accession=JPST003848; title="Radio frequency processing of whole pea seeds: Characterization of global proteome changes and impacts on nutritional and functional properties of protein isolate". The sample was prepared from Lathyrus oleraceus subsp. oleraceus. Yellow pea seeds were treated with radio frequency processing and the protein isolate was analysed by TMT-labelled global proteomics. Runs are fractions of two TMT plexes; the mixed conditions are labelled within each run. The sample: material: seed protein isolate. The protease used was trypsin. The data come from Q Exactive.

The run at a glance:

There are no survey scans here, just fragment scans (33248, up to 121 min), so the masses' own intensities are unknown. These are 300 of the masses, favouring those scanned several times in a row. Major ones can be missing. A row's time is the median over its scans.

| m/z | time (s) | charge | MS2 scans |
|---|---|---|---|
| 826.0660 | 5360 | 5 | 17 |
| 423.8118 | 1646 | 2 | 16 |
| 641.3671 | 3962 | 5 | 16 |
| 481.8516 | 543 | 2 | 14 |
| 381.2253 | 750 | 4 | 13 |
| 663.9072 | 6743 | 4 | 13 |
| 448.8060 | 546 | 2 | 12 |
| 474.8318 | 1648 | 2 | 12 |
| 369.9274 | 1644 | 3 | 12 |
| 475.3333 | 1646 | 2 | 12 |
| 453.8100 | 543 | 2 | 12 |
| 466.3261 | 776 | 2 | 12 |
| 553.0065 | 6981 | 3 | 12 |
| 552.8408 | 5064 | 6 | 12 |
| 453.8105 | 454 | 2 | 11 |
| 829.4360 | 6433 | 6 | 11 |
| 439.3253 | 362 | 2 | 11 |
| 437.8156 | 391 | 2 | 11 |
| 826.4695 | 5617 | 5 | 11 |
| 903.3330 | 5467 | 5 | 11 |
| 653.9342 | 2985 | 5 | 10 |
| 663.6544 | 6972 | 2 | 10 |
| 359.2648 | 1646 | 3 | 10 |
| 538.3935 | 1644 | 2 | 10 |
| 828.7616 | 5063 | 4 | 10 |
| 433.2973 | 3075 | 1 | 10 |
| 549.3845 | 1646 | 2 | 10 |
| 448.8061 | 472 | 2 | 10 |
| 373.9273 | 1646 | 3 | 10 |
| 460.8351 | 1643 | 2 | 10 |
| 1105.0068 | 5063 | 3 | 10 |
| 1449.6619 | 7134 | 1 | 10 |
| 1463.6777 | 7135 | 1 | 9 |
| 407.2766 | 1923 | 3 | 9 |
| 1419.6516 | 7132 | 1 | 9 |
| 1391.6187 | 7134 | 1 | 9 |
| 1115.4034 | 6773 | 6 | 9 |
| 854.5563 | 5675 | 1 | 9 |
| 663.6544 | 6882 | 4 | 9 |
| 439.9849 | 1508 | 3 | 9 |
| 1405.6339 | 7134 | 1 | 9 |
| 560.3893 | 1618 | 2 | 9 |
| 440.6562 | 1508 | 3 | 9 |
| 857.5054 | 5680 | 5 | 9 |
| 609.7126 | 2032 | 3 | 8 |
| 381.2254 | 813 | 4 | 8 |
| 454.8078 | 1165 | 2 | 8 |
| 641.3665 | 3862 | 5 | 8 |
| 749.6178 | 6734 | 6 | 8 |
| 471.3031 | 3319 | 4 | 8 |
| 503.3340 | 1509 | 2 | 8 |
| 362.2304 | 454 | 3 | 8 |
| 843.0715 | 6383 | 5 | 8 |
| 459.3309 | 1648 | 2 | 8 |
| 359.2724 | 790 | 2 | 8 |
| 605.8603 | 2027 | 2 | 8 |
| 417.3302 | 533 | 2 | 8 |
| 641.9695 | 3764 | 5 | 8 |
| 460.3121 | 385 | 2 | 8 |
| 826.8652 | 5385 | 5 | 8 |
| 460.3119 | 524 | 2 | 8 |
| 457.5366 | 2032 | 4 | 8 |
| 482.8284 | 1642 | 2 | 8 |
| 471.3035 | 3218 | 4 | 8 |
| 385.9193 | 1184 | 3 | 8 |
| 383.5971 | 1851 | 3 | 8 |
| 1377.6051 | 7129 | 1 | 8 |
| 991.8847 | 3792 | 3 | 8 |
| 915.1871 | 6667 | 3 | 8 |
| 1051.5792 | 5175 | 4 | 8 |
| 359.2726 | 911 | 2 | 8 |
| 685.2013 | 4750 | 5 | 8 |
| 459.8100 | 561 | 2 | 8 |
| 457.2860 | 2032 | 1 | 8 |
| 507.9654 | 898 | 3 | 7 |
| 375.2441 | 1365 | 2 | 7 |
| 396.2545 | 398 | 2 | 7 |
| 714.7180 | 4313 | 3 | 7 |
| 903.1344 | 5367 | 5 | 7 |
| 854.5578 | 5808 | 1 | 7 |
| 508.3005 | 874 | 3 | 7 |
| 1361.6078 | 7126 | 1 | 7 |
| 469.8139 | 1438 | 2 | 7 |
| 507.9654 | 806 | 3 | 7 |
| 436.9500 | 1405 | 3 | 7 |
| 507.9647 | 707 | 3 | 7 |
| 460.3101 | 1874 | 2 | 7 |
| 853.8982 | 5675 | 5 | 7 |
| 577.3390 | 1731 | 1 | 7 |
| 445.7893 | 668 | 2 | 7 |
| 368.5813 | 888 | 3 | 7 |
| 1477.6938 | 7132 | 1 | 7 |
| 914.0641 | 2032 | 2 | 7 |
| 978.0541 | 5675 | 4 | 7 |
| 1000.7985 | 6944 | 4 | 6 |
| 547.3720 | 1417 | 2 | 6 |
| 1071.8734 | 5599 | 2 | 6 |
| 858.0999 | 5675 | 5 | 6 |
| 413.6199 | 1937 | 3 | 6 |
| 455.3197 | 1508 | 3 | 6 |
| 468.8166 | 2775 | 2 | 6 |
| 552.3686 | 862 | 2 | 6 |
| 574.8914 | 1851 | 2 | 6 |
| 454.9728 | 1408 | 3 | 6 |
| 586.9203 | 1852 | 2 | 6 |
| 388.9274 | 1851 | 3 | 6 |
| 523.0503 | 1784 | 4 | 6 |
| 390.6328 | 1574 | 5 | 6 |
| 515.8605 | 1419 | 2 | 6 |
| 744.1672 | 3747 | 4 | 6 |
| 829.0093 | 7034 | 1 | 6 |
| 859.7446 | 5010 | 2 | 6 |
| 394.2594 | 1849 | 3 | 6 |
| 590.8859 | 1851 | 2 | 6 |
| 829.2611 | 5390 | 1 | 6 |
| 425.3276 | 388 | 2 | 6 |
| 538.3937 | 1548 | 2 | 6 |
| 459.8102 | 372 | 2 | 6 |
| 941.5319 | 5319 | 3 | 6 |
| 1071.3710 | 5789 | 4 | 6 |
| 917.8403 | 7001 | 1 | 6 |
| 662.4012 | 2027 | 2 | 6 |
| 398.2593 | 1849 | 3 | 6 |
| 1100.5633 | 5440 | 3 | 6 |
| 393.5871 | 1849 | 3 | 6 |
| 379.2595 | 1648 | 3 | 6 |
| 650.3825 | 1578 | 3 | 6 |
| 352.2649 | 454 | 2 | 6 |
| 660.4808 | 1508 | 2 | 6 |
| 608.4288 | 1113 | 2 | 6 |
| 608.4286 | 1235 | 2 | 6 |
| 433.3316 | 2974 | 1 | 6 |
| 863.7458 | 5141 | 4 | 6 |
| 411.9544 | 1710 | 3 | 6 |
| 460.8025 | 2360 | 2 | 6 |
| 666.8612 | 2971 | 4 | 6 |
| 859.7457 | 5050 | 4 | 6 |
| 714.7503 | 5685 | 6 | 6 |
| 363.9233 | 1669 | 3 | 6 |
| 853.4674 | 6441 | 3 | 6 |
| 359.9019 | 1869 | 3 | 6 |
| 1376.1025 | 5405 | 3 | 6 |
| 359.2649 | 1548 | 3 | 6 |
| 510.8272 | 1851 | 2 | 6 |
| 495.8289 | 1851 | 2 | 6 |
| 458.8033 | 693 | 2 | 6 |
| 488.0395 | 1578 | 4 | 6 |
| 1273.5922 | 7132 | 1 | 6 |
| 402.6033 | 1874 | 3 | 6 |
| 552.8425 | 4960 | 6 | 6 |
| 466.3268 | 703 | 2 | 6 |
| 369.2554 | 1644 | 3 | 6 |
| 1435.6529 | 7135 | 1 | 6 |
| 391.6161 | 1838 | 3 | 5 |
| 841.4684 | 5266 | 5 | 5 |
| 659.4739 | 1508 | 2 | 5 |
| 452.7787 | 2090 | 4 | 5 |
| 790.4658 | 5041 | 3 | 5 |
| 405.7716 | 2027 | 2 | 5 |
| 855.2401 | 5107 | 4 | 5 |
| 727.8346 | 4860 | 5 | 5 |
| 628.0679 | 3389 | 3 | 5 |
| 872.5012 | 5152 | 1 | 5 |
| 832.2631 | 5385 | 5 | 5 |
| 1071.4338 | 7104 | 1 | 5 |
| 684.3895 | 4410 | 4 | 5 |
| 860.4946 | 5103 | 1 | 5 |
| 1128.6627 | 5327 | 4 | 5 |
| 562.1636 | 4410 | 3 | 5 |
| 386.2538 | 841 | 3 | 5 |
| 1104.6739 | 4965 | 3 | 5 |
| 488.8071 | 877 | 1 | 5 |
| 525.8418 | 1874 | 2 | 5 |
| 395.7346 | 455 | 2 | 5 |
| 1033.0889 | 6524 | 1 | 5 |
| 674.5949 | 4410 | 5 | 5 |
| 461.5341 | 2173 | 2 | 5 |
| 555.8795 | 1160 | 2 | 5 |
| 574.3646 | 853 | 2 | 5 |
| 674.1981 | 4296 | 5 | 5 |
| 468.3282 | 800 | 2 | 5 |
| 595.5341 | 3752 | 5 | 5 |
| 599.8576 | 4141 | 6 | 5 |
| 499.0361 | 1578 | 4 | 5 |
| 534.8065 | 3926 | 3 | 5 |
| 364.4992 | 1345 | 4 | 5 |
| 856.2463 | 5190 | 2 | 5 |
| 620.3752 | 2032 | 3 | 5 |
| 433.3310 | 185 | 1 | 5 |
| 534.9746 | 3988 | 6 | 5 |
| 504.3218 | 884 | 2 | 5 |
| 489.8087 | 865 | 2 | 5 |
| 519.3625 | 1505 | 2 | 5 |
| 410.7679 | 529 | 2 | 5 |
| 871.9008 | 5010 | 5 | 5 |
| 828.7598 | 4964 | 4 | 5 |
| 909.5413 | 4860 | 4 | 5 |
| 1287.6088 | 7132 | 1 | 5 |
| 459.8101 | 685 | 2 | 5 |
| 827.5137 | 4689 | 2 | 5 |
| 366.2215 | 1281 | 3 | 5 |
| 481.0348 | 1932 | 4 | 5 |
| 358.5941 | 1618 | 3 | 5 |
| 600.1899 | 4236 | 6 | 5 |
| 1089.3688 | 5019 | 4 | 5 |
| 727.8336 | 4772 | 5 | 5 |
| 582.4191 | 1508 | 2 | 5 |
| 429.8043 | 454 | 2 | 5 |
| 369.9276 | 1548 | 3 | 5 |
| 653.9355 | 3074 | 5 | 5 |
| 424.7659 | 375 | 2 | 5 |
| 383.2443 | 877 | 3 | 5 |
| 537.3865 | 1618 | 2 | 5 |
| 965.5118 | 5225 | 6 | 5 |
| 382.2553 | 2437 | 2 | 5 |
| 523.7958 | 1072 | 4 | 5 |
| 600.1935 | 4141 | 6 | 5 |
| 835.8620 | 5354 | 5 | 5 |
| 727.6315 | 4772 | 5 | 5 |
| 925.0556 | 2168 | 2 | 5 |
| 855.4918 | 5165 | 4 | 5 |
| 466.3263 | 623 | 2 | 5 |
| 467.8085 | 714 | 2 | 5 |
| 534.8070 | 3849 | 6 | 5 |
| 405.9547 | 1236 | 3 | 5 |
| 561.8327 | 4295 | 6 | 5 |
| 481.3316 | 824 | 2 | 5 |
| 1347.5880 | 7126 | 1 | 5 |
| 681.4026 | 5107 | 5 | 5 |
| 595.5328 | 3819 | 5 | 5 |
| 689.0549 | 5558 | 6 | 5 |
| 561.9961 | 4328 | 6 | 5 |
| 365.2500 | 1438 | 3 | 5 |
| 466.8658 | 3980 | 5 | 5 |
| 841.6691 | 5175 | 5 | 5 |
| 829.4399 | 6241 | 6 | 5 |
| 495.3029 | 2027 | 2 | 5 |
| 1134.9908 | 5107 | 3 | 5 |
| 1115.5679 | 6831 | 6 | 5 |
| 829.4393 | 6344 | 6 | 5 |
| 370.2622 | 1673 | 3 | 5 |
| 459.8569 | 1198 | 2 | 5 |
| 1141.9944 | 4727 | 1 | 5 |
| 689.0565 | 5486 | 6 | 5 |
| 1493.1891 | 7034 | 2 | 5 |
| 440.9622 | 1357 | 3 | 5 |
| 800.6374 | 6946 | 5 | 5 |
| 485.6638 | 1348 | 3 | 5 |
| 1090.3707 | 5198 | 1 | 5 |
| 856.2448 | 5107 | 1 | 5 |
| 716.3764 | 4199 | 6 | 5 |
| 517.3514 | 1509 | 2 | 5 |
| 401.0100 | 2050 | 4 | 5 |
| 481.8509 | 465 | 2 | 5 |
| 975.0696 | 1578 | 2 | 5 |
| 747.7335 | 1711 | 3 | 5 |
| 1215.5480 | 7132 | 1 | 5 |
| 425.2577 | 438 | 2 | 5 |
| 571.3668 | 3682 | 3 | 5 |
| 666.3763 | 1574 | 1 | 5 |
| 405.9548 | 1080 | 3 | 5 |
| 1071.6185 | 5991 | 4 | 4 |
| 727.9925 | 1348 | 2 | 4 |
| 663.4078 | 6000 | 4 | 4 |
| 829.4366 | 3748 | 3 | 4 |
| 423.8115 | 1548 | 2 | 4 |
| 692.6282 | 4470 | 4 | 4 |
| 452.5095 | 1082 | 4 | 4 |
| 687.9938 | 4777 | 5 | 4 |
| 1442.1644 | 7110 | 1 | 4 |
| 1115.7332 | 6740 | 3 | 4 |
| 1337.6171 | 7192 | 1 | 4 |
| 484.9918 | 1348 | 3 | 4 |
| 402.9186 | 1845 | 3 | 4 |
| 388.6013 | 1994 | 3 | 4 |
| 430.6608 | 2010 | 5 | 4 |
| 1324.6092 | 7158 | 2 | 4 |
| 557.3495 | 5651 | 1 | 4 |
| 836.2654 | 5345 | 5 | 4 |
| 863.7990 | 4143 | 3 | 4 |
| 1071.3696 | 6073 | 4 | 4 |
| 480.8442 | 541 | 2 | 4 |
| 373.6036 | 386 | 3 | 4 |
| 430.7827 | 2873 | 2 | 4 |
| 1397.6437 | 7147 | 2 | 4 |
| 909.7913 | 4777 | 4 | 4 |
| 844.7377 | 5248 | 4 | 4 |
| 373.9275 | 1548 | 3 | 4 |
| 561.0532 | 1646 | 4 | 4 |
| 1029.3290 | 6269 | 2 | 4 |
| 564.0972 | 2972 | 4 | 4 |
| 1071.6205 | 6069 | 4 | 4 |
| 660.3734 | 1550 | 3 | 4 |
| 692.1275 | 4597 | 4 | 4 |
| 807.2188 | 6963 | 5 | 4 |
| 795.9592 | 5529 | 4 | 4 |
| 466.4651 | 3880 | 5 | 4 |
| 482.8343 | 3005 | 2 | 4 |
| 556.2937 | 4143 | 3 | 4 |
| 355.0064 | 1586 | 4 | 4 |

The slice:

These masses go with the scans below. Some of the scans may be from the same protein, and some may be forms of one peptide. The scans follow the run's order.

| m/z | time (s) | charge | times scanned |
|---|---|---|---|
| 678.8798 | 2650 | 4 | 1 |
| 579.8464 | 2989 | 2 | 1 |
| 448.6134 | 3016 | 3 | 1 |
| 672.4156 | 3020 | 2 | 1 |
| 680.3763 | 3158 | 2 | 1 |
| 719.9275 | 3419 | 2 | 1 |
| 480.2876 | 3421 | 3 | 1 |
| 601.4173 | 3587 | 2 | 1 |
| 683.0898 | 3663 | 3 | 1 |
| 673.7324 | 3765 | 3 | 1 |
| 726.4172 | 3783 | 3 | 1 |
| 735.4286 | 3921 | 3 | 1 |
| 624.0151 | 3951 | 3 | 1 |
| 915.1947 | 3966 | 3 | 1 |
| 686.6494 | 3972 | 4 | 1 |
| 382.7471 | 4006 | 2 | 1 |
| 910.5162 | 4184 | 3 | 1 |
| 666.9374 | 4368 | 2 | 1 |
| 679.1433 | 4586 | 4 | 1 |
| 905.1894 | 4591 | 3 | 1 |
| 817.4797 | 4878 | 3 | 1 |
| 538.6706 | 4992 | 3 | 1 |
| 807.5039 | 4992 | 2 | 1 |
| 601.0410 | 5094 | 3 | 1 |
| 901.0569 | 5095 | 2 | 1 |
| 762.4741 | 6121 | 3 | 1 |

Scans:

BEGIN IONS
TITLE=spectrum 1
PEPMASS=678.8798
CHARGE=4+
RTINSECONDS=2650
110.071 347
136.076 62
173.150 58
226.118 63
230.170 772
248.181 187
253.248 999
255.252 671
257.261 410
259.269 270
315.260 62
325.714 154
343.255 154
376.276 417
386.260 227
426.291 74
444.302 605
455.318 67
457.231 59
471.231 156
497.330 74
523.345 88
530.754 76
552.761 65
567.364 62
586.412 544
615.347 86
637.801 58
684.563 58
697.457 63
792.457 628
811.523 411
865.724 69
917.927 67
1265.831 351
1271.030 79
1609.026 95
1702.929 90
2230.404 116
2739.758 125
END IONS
ID: [+229.1629]-LTPHNC[+45.9877]YSQQPK[+229.1629]PQPIK[+229.1629]
Reliability: high, 90%
Peak annotations:
376.276 y1
586.412 y3
811.523 y5
1265.831 y7
697.457 y8^2+
343.255 b1
444.302 b2
792.457 b5
471.231 b6^2+
552.761 b7^2+
426.291 b2-18
523.345 b3-18
315.260 a1
226.118 int QP
455.318 int PK[+229.1629]
110.071 imm(H)
136.076 imm(Y)
230.170 cleaved tag

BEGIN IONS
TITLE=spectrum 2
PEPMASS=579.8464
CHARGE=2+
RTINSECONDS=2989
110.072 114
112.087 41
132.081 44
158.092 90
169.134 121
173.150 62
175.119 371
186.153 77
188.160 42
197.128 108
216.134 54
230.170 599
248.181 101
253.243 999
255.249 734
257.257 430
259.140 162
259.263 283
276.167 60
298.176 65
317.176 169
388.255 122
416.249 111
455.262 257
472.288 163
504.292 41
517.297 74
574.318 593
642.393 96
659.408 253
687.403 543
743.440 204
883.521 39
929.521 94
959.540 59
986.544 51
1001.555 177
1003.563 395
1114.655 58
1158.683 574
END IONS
ID: (tmt)-WTGIPVTR
Reliability: very high, 99%
Peak annotations:
175.119 y1
276.167 y2
472.288 y4
642.393 y6
743.440 y7
416.249 b1
517.297 b2
574.318 b3
687.403 b4
883.521 b6
158.092 y1-17
259.140 y2-17
455.262 y4-17
388.255 a1
659.408 a4
1158.683 prec
298.176 int PVT
112.087 imm(R-17)
230.170 cleaved tag

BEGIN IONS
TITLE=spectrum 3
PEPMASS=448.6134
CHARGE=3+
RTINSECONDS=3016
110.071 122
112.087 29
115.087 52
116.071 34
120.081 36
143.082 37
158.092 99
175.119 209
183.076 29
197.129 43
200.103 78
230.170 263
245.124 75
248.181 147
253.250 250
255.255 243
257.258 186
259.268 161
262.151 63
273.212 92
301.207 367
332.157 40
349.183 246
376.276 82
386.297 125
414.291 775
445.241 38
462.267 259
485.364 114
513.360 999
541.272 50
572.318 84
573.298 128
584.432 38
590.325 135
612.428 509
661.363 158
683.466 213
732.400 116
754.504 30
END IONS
ID: (tmt)-AIVVAAQLSSR
Reliability: very high, 99%
Peak annotations:
175.119 y1
262.151 y2
349.183 y3
462.267 y4
590.325 y5
661.363 y6
732.400 y7
301.207 b1
414.291 b2
513.360 b3
612.428 b4
683.466 b5
754.504 b6
158.092 y1-17
245.124 y2-17
332.157 y3-17
445.241 y4-17
572.318 y5-18
573.298 y5-17
273.212 a1
386.297 a2
485.364 a3
584.432 a4
115.087 int AA-28
143.082 int AA
200.103 int AQ
112.087 imm(R-17)
230.170 cleaved tag

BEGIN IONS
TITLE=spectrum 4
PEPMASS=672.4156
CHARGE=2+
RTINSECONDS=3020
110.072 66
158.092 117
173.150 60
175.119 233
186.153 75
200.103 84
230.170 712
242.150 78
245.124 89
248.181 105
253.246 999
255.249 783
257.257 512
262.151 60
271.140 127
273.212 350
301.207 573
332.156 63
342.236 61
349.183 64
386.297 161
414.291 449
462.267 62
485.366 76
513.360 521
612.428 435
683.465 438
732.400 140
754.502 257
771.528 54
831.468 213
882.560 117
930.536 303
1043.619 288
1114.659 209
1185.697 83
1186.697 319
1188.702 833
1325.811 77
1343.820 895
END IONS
The same neutral mass as scan 3, at another charge and at about the same time. Shared peaks include scan 3's b4, b5, b6, y1, y2, y3, y4 and y7.
ID: (tmt)-AIVVAAQLSSR
Reliability: very high, 99%
Peak annotations:
175.119 y1
262.151 y2
349.183 y3
462.267 y4
732.400 y7
831.468 y8
930.536 y9
1043.619 y10
301.207 b1
414.291 b2
513.360 b3
612.428 b4
683.465 b5
754.502 b6
882.560 b7
158.092 y1-17
245.124 y2-17
332.156 y3-17
273.212 a1
386.297 a2
485.366 a3
1343.820 prec
200.103 int AQ
242.150 int QL
271.140 int AAQ
230.170 cleaved tag

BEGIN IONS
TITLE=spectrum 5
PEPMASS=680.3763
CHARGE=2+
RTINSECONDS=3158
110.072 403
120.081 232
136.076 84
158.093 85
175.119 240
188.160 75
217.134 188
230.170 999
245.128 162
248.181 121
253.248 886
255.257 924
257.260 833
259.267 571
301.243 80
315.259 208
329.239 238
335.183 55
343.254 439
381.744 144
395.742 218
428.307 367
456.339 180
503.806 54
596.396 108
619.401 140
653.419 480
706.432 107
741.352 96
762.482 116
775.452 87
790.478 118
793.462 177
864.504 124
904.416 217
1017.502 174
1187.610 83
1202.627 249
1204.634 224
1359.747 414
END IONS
ID: (tmt)-LIYSSAFSSR
Reliability: very high, 99%
Peak annotations:
175.119 y1
741.352 y7
904.416 y8
1017.502 y9
343.254 b1
456.339 b2
619.401 b3
706.432 b4
793.462 b5
864.504 b6
158.093 y1-17
775.452 b5-18
315.259 a1
1359.747 prec
120.081 imm(F)
136.076 imm(Y)
230.170 cleaved tag

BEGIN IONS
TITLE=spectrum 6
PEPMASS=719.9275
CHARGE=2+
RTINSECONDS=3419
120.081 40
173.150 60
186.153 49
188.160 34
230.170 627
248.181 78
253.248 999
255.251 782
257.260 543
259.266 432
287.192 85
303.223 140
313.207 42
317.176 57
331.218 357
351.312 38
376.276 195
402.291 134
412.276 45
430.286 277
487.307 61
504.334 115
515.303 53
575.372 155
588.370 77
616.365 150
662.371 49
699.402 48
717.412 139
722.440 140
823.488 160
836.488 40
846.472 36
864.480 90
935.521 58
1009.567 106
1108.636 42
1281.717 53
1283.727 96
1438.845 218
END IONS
ID: (tmt)-TVWTFAQK(tmt)
Reliability: very high, 99%
Peak annotations:
376.276 y1
504.334 y2
575.372 y3
722.440 y4
823.488 y5
1009.567 y6
1108.636 y7
331.218 b1
430.286 b2
616.365 b3
717.412 b4
864.480 b5
935.521 b6
487.307 y2-17
412.276 b2-18
699.402 b4-18
846.472 b5-18
303.223 a1
402.291 a2
588.370 a3
836.488 a5
1438.845 prec
120.081 imm(F)
230.170 cleaved tag

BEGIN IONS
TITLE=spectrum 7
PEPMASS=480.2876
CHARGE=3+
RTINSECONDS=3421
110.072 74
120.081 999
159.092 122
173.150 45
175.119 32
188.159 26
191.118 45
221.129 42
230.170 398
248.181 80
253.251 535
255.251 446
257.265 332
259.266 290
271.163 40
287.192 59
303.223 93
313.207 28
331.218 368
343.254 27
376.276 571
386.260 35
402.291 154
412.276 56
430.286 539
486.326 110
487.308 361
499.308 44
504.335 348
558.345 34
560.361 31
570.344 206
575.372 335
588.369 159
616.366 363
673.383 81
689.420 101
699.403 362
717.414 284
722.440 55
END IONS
The same neutral mass as scan 6, in a different charge state and at about the same time. Recurring here: that scan's b1, b2, b3, b4, y1, y2, y3 and y4.
ID: (tmt)-TVWTFAQK(tmt)
Reliability: very high, 99%
Peak annotations:
376.276 y1
504.335 y2
575.372 y3
722.440 y4
331.218 b1
430.286 b2
616.366 b3
717.414 b4
486.326 y2-18
487.308 y2-17
558.345 y3-17
412.276 b2-18
699.403 b4-18
303.223 a1
402.291 a2
588.369 a3
689.420 a4
120.081 imm(F)
159.092 imm(W)
230.170 cleaved tag

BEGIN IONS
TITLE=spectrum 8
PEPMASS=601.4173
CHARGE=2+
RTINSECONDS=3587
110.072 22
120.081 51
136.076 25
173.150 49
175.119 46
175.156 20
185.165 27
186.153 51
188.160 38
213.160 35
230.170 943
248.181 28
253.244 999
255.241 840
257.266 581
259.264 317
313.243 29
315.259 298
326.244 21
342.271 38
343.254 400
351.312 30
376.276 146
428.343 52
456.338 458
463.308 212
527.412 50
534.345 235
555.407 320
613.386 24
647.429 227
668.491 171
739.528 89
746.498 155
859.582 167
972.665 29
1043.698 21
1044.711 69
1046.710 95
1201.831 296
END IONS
ID: (tmt)-ILVLASK(tmt)
Reliability: very high, 98%
Peak annotations:
376.276 y1
463.308 y2
534.345 y3
647.429 y4
746.498 y5
859.582 y6
343.254 b1
456.338 b2
555.407 b3
668.491 b4
739.528 b5
315.259 a1
428.343 a2
527.412 a3
1201.831 prec
326.244 int LVL
230.170 cleaved tag

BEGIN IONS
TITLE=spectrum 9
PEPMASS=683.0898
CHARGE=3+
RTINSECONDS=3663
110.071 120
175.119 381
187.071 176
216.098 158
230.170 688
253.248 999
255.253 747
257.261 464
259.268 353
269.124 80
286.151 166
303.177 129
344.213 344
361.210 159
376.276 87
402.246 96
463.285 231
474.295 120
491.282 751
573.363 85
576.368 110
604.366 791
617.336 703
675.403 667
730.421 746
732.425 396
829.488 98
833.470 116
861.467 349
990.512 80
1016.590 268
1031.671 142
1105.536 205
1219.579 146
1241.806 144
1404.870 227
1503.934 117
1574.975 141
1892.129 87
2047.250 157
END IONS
ID: (tmt)-MIVTK(tmt)PLYVAVAQR
Reliability: very high, 99%
Peak annotations:
175.119 y1
303.177 y2
1016.590 y9
361.210 b1
474.295 b2
573.363 b3
1031.671 b5
1241.806 b7
1404.870 b8
1503.934 b9
1574.975 b10
286.151 y2-17
2047.250 prec
230.170 cleaved tag

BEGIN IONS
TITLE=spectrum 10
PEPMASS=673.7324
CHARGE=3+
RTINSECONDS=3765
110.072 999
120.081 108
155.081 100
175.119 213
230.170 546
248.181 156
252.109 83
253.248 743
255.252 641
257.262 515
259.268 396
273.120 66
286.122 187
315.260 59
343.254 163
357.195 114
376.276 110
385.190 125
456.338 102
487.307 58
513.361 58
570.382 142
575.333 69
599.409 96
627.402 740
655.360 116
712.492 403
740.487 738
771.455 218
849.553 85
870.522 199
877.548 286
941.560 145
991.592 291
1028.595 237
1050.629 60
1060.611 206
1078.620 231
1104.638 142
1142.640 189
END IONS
ID: (tmt)-LLGGGLHNSAVVPGMVLR
Reliability: very high, 99%
Peak annotations:
175.119 y1
575.333 y5
771.455 y7
870.522 y8
941.560 y9
1028.595 y10
1142.640 y11
343.254 b1
456.338 b2
513.361 b3
570.382 b4
627.402 b5
740.487 b6
877.548 b7
991.592 b8
1078.620 b9
655.360 y6-17
1060.611 b9-18
315.260 a1
599.409 a5
712.492 a6
849.553 a7
1050.629 a9
155.081 int PG
252.109 int HN
273.120 int NSA
286.122 int PGM
385.190 int VPGM
110.072 imm(H)
230.170 cleaved tag

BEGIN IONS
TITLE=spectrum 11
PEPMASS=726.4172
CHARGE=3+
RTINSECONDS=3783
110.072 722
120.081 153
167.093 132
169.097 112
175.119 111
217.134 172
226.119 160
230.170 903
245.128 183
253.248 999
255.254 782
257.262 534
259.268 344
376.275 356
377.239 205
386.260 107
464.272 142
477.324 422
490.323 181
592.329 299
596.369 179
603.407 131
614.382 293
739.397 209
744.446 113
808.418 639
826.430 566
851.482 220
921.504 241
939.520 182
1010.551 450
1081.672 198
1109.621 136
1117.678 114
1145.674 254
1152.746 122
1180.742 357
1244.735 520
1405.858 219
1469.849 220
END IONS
ID: (tmt)-YAQFSLAVVNQIHTK(tmt)
Reliability: high, 90%
Peak annotations:
376.275 y1
477.324 y2
614.382 y3
464.272 b2
592.329 b3
739.397 b4
826.430 b5
939.520 b6
1010.551 b7
1109.621 b8
596.369 y3-18
808.418 b5-18
921.504 b6-18
110.072 imm(H)
120.081 imm(F)
230.170 cleaved tag

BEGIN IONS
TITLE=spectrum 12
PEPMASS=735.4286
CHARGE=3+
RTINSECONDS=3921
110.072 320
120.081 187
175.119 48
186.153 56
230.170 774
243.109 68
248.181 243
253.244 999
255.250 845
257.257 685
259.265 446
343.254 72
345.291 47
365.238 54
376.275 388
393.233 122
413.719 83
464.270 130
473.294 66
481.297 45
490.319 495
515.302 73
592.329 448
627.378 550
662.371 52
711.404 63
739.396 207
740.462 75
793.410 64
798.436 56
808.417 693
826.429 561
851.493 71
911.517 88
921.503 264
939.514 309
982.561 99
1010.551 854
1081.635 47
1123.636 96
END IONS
ID: (tmt)-YAQFSLAIVNQIHNK(tmt)
Reliability: very high, 99%
Peak annotations:
376.275 y1
490.319 y2
627.378 y3
740.462 y4
982.561 y6
1081.635 y7
393.233 b1
464.270 b2
592.329 b3
739.396 b4
826.429 b5
939.514 b6
1010.551 b7
1123.636 b8
473.294 y2-17
851.493 y5-17
808.417 b5-18
921.503 b6-18
365.238 a1
711.404 a4
798.436 a5
911.517 a6
243.109 int NQ
110.072 imm(H)
120.081 imm(F)
230.170 cleaved tag

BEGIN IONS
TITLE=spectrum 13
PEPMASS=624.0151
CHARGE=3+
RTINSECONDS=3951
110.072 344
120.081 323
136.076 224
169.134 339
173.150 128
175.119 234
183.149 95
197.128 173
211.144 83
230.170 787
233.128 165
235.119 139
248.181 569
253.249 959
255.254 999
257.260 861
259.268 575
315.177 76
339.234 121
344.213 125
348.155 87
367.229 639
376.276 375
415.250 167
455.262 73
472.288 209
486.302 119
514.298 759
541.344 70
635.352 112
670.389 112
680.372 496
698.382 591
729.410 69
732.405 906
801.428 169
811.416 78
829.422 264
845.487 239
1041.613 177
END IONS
ID: (tmt)-HFPSMPVLPYSPLR
Reliability: very high, 99%
Peak annotations:
175.119 y1
472.288 y4
635.352 y5
732.405 y6
845.487 y7
1041.613 y9
367.229 b1
514.298 b2
698.382 b4
829.422 b5
455.262 y4-17
680.372 b4-18
811.416 b5-18
339.234 a1
486.302 a2
670.389 a4
801.428 a5
169.134 int PV-28
183.149 int LP-28
197.128 int PV
211.144 int LP
348.155 int PYS
110.072 imm(H)
120.081 imm(F)
136.076 imm(Y)
230.170 cleaved tag

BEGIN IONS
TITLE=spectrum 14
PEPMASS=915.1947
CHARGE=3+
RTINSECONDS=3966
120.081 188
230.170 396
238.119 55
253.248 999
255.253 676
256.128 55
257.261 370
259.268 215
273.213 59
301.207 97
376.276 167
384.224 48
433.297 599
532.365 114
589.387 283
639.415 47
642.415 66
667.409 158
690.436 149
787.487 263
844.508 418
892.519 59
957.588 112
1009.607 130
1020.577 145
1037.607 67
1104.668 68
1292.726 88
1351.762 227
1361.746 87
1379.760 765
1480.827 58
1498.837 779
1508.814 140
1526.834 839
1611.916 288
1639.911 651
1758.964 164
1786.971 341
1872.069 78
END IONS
ID: (tmt)-AGLGRPQQPTGSFLFLGPTGVGK(tmt)
Reliability: very high, 99%
Peak annotations:
376.276 y1
433.297 y2
532.365 y3
589.387 y4
690.436 y5
787.487 y6
844.508 y7
957.588 y8
1104.668 y9
301.207 b1
1037.607 b8
1292.726 b11
1379.760 b12
1526.834 b13
1639.911 b14
1786.971 b15
667.409 b5-17
892.519 b7-17
1020.577 b8-17
1361.746 b12-18
1508.814 b13-18
273.213 a1
1009.607 a8
1351.762 a12
1498.837 a13
1611.916 a14
238.119 int PTG-18
256.128 int PTG
120.081 imm(F)
230.170 cleaved tag

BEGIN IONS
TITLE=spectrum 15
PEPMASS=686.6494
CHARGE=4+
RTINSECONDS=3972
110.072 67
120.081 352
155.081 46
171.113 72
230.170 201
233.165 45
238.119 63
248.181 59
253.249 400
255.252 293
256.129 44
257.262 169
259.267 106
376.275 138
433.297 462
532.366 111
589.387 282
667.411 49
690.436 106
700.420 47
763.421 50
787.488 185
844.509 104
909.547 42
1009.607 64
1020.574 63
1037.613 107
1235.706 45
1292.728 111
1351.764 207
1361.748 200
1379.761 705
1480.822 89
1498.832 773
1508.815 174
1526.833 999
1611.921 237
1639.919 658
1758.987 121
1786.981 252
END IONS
Same neutral mass as scan 14, at another charge and at about the same time. The peaks in common include that scan's b15, y1, y2, y3, y4, y5, y6 and y7.
ID: (tmt)-AGLGRPQQPTGSFLFLGPTGVGK(tmt)
Reliability: very high, 99%
Peak annotations:
376.275 y1
433.297 y2
532.366 y3
589.387 y4
690.436 y5
787.488 y6
844.509 y7
909.547 b7
1037.613 b8
1235.706 b10
1292.728 b11
1379.761 b12
1526.833 b13
1639.919 b14
1786.981 b15
667.411 b5-17
1020.574 b8-17
1361.748 b12-18
1508.815 b13-18
1009.607 a8
1351.764 a12
1498.832 a13
1611.921 a14
1758.987 a15
155.081 int GP
171.113 int GL
238.119 int PTG-18
256.129 int PTG
120.081 imm(F)
230.170 cleaved tag

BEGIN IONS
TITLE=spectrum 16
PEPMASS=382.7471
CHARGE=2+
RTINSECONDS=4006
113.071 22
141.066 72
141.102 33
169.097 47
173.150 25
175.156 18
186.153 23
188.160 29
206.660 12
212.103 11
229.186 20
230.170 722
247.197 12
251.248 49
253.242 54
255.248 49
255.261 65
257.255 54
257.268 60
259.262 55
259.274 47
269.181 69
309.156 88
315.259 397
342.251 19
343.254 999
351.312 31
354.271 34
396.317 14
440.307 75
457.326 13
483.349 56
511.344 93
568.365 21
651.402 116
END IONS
ID: none found

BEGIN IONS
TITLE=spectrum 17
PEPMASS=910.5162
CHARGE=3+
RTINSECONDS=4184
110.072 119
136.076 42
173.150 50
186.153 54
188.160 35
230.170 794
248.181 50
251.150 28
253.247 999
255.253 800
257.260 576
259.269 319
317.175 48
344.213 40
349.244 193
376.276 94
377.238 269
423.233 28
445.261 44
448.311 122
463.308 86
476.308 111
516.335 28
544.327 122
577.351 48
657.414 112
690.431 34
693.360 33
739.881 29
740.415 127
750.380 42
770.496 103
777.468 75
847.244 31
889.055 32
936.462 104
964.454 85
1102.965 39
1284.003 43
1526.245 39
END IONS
ID: (tmt)-NTVIIM(ox)TSNLGAEHLLSGLSGK(tmt)
Reliability: high, 90%
Peak annotations:
376.276 y1
690.431 y5
777.468 y6
344.213 b1
445.261 b2
544.327 b3
657.414 b4
770.496 b5
516.335 a3
110.072 imm(H)
230.170 cleaved tag

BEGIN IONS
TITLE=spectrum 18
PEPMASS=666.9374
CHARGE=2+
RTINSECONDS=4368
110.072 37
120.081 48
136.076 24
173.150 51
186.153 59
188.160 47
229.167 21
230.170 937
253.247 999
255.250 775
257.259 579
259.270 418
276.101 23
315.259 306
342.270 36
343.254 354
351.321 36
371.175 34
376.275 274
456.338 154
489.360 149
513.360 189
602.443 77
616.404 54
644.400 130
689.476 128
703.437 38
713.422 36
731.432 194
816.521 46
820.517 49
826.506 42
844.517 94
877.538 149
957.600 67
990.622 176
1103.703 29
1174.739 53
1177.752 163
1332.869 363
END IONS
ID: (tmt)-ILGMSLLK(tmt)
Reliability: very high, 99%
Peak annotations:
376.275 y1
489.360 y2
602.443 y3
689.476 y4
820.517 y5
877.538 y6
990.622 y7
343.254 b1
456.338 b2
513.360 b3
644.400 b4
731.432 b5
844.517 b6
957.600 b7
713.422 b5-18
826.506 b6-18
315.259 a1
616.404 a4
703.437 a5
816.521 a6
1332.869 prec
276.101 int GMS
230.170 cleaved tag

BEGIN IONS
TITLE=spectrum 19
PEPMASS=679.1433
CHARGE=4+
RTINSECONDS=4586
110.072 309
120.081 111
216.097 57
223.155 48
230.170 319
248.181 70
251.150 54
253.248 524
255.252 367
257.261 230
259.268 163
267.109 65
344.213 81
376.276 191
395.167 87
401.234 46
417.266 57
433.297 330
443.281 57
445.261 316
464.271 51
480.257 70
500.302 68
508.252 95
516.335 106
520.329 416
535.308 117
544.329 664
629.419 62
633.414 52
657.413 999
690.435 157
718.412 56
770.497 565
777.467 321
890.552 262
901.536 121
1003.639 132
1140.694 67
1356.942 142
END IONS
Against scan 17, this peptide measures about 15.98 Da lighter. Shared peaks include scan 17's b1, b2, b3, b4, b5, y1, y5 and y6.
ID: (tmt)-NTVIIMTSNLGAEHLLSGLSGK(tmt)
Reliability: very high, 99%
Peak annotations:
376.276 y1
433.297 y2
520.329 y3
633.414 y4
690.435 y5
777.467 y6
890.552 y7
1003.639 y8
1140.694 y9
344.213 b1
445.261 b2
544.329 b3
657.413 b4
770.497 b5
901.536 b6
417.266 a2
516.335 a3
629.419 a4
223.155 int HL-28
251.150 int HL
267.109 int EH
395.167 int GAEH
110.072 imm(H)
230.170 cleaved tag

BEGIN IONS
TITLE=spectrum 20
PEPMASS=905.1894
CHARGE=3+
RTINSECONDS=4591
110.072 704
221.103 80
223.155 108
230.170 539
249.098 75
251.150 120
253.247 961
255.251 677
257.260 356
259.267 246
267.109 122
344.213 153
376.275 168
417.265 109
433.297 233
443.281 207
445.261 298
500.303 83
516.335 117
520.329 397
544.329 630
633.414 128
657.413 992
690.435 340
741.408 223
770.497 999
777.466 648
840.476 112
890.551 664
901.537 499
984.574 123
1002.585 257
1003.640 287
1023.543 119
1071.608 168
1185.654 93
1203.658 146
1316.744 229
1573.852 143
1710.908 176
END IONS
The same neutral mass as scan 19, at another charge and at about the same time. The peaks in common include that scan's y1, y2, y3, y4, y5, y6, y7 and y8.
ID: (tmt)-NTVIIMTSNLGAEHLLSGLSGK(tmt)
Reliability: high, 90%
Peak annotations:
376.275 y1
433.297 y2
520.329 y3
633.414 y4
690.435 y5
777.466 y6
890.551 y7
1003.640 y8
344.213 b1
445.261 b2
544.329 b3
657.413 b4
770.497 b5
901.537 b6
1002.585 b7
1203.658 b9
1316.744 b10
1573.852 b13
1710.908 b14
984.574 b7-18
1071.608 b8-18
417.265 a2
516.335 a3
223.155 int HL-28
249.098 int EH-18
251.150 int HL
267.109 int EH
110.072 imm(H)
230.170 cleaved tag

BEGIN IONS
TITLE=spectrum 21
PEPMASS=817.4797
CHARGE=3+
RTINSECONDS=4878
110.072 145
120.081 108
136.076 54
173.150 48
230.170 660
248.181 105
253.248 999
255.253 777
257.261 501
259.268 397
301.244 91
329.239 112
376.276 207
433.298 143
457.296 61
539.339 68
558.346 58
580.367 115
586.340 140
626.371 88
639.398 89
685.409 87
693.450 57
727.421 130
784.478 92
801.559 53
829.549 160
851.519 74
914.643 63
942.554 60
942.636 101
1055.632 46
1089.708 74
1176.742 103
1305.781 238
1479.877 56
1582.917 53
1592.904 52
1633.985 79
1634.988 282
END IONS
ID: (tmt)-LK(tmt)EIFSEFGTITSYK(tmt)
Reliability: very high, 99%
Peak annotations:
376.276 y1
539.339 y2
626.371 y3
727.421 y4
829.549 b3
942.636 b4
1089.708 b5
1176.742 b6
1305.781 b7
580.367 b6-17^2+
1592.904 b10-18
801.559 a3
914.643 a4
120.081 imm(F)
136.076 imm(Y)
230.170 cleaved tag
Likely also present: (tmt)-VQEVVSAIFGK(tmt)/2 at m/z 818.00, with y2 433.298, b2 457.296, b3 586.340, b4 685.409, y4 693.450, b5 784.478, y6 851.519, b8 1055.632

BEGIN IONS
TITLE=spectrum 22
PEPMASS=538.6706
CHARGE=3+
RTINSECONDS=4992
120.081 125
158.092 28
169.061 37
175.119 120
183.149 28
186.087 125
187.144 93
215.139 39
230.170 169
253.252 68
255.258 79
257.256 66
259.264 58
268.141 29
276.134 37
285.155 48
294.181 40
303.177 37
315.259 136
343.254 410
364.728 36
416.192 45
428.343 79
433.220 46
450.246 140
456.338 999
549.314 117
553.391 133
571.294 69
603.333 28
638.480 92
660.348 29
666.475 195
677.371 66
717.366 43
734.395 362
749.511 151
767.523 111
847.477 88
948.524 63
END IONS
ID: (tmt)-LLPITLGQVFQR
Reliability: very high, 99%
Peak annotations:
175.119 y1
303.177 y2
450.246 y3
549.314 y4
677.371 y5
734.395 y6
847.477 y7
948.524 y8
343.254 b1
456.338 b2
553.391 b3
666.475 b4
767.523 b5
158.092 y1-17
433.220 y3-17
660.348 y5-17
717.366 y6-17
749.511 b5-18
315.259 a1
428.343 a2
638.480 a4
186.087 int GQ
187.144 int IT-28
215.139 int IT
276.134 int FQ
285.155 int GQV
120.081 imm(F)
230.170 cleaved tag

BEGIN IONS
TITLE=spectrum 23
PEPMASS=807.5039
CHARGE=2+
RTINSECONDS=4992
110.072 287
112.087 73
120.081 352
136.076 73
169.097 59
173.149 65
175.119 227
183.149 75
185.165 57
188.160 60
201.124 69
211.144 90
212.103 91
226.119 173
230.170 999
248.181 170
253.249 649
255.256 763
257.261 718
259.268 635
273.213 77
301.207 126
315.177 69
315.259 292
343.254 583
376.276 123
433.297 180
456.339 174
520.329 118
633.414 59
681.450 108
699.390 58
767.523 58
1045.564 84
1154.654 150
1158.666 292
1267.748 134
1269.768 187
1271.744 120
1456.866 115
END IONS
Same neutral mass as scan 22, in a different charge state and at about the same time. Recurring here: that scan's b1, b2, b5 and y1.
ID: (tmt)-LLPITLGQVFQR
Reliability: high, 90%
Peak annotations:
175.119 y1
1158.666 y10
1271.744 y11
343.254 b1
456.339 b2
767.523 b5
315.259 a1
112.087 imm(R-17)
120.081 imm(F)
230.170 cleaved tag

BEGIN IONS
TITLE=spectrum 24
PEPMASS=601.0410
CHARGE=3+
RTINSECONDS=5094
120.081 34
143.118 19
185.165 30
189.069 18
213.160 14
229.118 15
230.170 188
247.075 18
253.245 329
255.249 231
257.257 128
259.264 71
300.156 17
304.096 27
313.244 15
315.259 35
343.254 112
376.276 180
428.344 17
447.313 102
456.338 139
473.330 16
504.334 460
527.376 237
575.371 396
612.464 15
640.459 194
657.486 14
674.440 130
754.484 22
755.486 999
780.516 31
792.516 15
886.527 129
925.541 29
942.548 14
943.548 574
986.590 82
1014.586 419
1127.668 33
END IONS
ID: (tmt)-LIALDMGALVAGAK(tmt)
Reliability: very high, 99%
Peak annotations:
376.276 y1
447.313 y2
504.334 y3
575.371 y4
674.440 y5
343.254 b1
456.338 b2
527.376 b3
640.459 b4
755.486 b5
886.527 b6
943.548 b7
1014.586 b8
1127.668 b9
925.541 b7-18
315.259 a1
428.344 a2
612.464 a4
986.590 a8
185.165 int LV-28
189.069 int MG
213.160 int LV
229.118 int LD
247.075 int DM
300.156 int ALD
304.096 int DMG
230.170 cleaved tag

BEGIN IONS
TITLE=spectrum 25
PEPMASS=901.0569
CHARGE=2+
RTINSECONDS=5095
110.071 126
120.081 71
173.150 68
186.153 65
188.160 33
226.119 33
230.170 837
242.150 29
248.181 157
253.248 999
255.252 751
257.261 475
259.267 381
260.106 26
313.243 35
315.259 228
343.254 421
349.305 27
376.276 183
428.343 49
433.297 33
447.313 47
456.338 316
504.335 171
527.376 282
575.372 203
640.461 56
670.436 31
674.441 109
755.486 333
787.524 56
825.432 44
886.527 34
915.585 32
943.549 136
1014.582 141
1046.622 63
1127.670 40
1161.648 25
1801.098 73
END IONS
Same neutral mass as scan 24, at another charge and at about the same time. Shared peaks include that scan's b7, b8, b9, y1, y2, y3, y4 and y5.
ID: (tmt)-LIALDMGALVAGAK(tmt)
Reliability: very high, 99%
Peak annotations:
376.276 y1
447.313 y2
504.335 y3
575.372 y4
674.441 y5
787.524 y6
915.585 y8
1046.622 y9
1161.648 y10
343.254 b1
456.338 b2
527.376 b3
640.461 b4
755.486 b5
886.527 b6
943.549 b7
1014.582 b8
1127.670 b9
315.259 a1
428.343 a2
1801.098 prec
242.150 int GAL
260.106 int MGA
230.170 cleaved tag

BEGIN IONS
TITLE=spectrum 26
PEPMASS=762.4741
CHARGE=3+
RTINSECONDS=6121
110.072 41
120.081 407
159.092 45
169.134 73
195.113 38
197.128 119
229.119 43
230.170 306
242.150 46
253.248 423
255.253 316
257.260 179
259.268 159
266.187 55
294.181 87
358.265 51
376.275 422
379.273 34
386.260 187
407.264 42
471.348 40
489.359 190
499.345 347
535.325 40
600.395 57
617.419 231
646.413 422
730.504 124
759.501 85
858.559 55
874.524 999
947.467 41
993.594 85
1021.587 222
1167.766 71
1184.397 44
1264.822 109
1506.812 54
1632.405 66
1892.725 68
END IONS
ID: (tmt)-GVLFIDFPPVLQLQLK(tmt)
Reliability: very high, 99%
Peak annotations:
376.275 y1
489.359 y2
617.419 y3
730.504 y4
858.559 y5
1167.766 y8
1264.822 y9
386.260 b2
499.345 b3
646.413 b4
759.501 b5
874.524 b6
1021.587 b7
600.395 y3-17
358.265 a2
471.348 a3
993.594 a7
169.134 int PV-28
195.113 int PP
197.128 int PV
229.119 int ID
242.150 int LQ
294.181 int PPV
407.264 int PPVL
535.325 int PPVLQ
120.081 imm(F)
230.170 cleaved tag

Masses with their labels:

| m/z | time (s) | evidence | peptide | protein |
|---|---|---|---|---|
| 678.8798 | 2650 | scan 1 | [+229.1629]-LTPHNC[+45.9877]YSQQPK[+229.1629]PQPIK[+229.1629] | ubiquitinyl hydrolase 1 (A0A9D4WSE1) |
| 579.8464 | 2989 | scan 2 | (tmt)-WTGIPVTR | Chaperone protein ClpB1 (A0A9D4XD03) |
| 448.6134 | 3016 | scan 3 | (tmt)-AIVVAAQLSSR | Chaperone protein ClpB1 (A0A9D4XD03) |
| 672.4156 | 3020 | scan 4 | (tmt)-AIVVAAQLSSR | Chaperone protein ClpB1 (A0A9D4XD03) |
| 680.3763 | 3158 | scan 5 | (tmt)-LIYSSAFSSR | Plastid-lipid-associated protein 6 (A0A9D5A532) |
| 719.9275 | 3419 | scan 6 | (tmt)-TVWTFAQK(tmt) | Lactoylglutathione lyase (A0A9D4ZYU4) |
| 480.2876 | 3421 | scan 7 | (tmt)-TVWTFAQK(tmt) | Lactoylglutathione lyase (A0A9D4ZYU4) |
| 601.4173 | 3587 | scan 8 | (tmt)-ILVLASK(tmt) | CCT-theta (A0A9D4W3Q5) |
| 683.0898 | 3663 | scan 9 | (tmt)-MIVTK(tmt)PLYVAVAQR | Polyadenylate-binding protein (A0A9D4W2D5) |
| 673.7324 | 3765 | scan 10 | (tmt)-LLGGGLHNSAVVPGMVLR | a variant or close relative of CCT-theta (A0A9D4W3Q5) |
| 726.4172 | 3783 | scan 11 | (tmt)-YAQFSLAVVNQIHTK(tmt) | a variant or close relative of ubiquitinyl hydrolase 1 (A0A9D4WSE1) |
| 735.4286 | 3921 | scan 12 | (tmt)-YAQFSLAIVNQIHNK(tmt) | ubiquitinyl hydrolase 1 (A0A9D4WSE1) |
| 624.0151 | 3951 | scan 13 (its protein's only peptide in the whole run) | (tmt)-HFPSMPVLPYSPLR | Protein transport protein SEC23 (A0A9D5AY96) (rests on one peptide) |
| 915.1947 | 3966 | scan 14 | (tmt)-AGLGRPQQPTGSFLFLGPTGVGK(tmt) | Chaperone protein ClpB1 (A0A9D4XD03) |
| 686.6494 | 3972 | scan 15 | (tmt)-AGLGRPQQPTGSFLFLGPTGVGK(tmt) | Chaperone protein ClpB1 (A0A9D4XD03) |
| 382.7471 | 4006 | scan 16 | unassigned | - |
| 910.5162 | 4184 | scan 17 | (tmt)-NTVIIM(ox)TSNLGAEHLLSGLSGK(tmt) | Chaperone protein ClpB1 (A0A9D4XD03) |
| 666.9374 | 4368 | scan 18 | (tmt)-ILGMSLLK(tmt) | Lactoylglutathione lyase (A0A9D4ZYU4) |
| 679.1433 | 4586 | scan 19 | (tmt)-NTVIIMTSNLGAEHLLSGLSGK(tmt) | Chaperone protein ClpB1 (A0A9D4XD03) |
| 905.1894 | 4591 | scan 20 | (tmt)-NTVIIMTSNLGAEHLLSGLSGK(tmt) | Chaperone protein ClpB1 (A0A9D4XD03) |
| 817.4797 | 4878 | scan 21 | (tmt)-LK(tmt)EIFSEFGTITSYK(tmt) | Polyadenylate-binding protein (A0A9D4W2D5) |
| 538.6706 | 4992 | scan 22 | (tmt)-LLPITLGQVFQR | Plastid-lipid-associated protein 6 (A0A9D5A532) |
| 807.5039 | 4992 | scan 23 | (tmt)-LLPITLGQVFQR | Plastid-lipid-associated protein 6 (A0A9D5A532) |
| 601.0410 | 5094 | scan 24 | (tmt)-LIALDMGALVAGAK(tmt) | a variant or close relative of Chaperone protein ClpB1 (A0A9D4XD03) |
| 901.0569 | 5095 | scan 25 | (tmt)-LIALDMGALVAGAK(tmt) | a variant or close relative of Chaperone protein ClpB1 (A0A9D4XD03) |
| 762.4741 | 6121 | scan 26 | (tmt)-GVLFIDFPPVLQLQLK(tmt) | ubiquitinyl hydrolase 1 (A0A9D4WSE1) |

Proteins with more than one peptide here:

- Scans 1, 11, 12 and 26: 4 peptides of ubiquitinyl hydrolase 1 (KIW84_053216, A0A9D4WSE1) or of its close relatives.
- Scans 2, 3, 4, 14, 15, 17, 19, 20, 24 and 25: 5 peptides of Chaperone protein ClpB1 (KIW84_041583, A0A9D4XD03) or of its close relatives.
- Scans 5, 22 and 23: 2 peptides of Plastid-lipid-associated protein 6 (KIW84_063637, A0A9D5A532). These scans cover residues 129-138 and 152-163 of its 272 residues.
- Scans 6, 7 and 18: 2 peptides of Lactoylglutathione lyase (KIW84_074612, A0A9D4ZYU4). These scans cover residues 131-138 and 168-175 of its 269 residues.
- Scans 8 and 10: 2 peptides of CCT-theta (KIW84_061193, A0A9D4W3Q5) or of its close relatives.
- Scans 9 and 21: 2 peptides of Polyadenylate-binding protein (KIW84_060351, A0A9D4W2D5). These scans cover residues 327-341 and 375-388 of its 645 residues.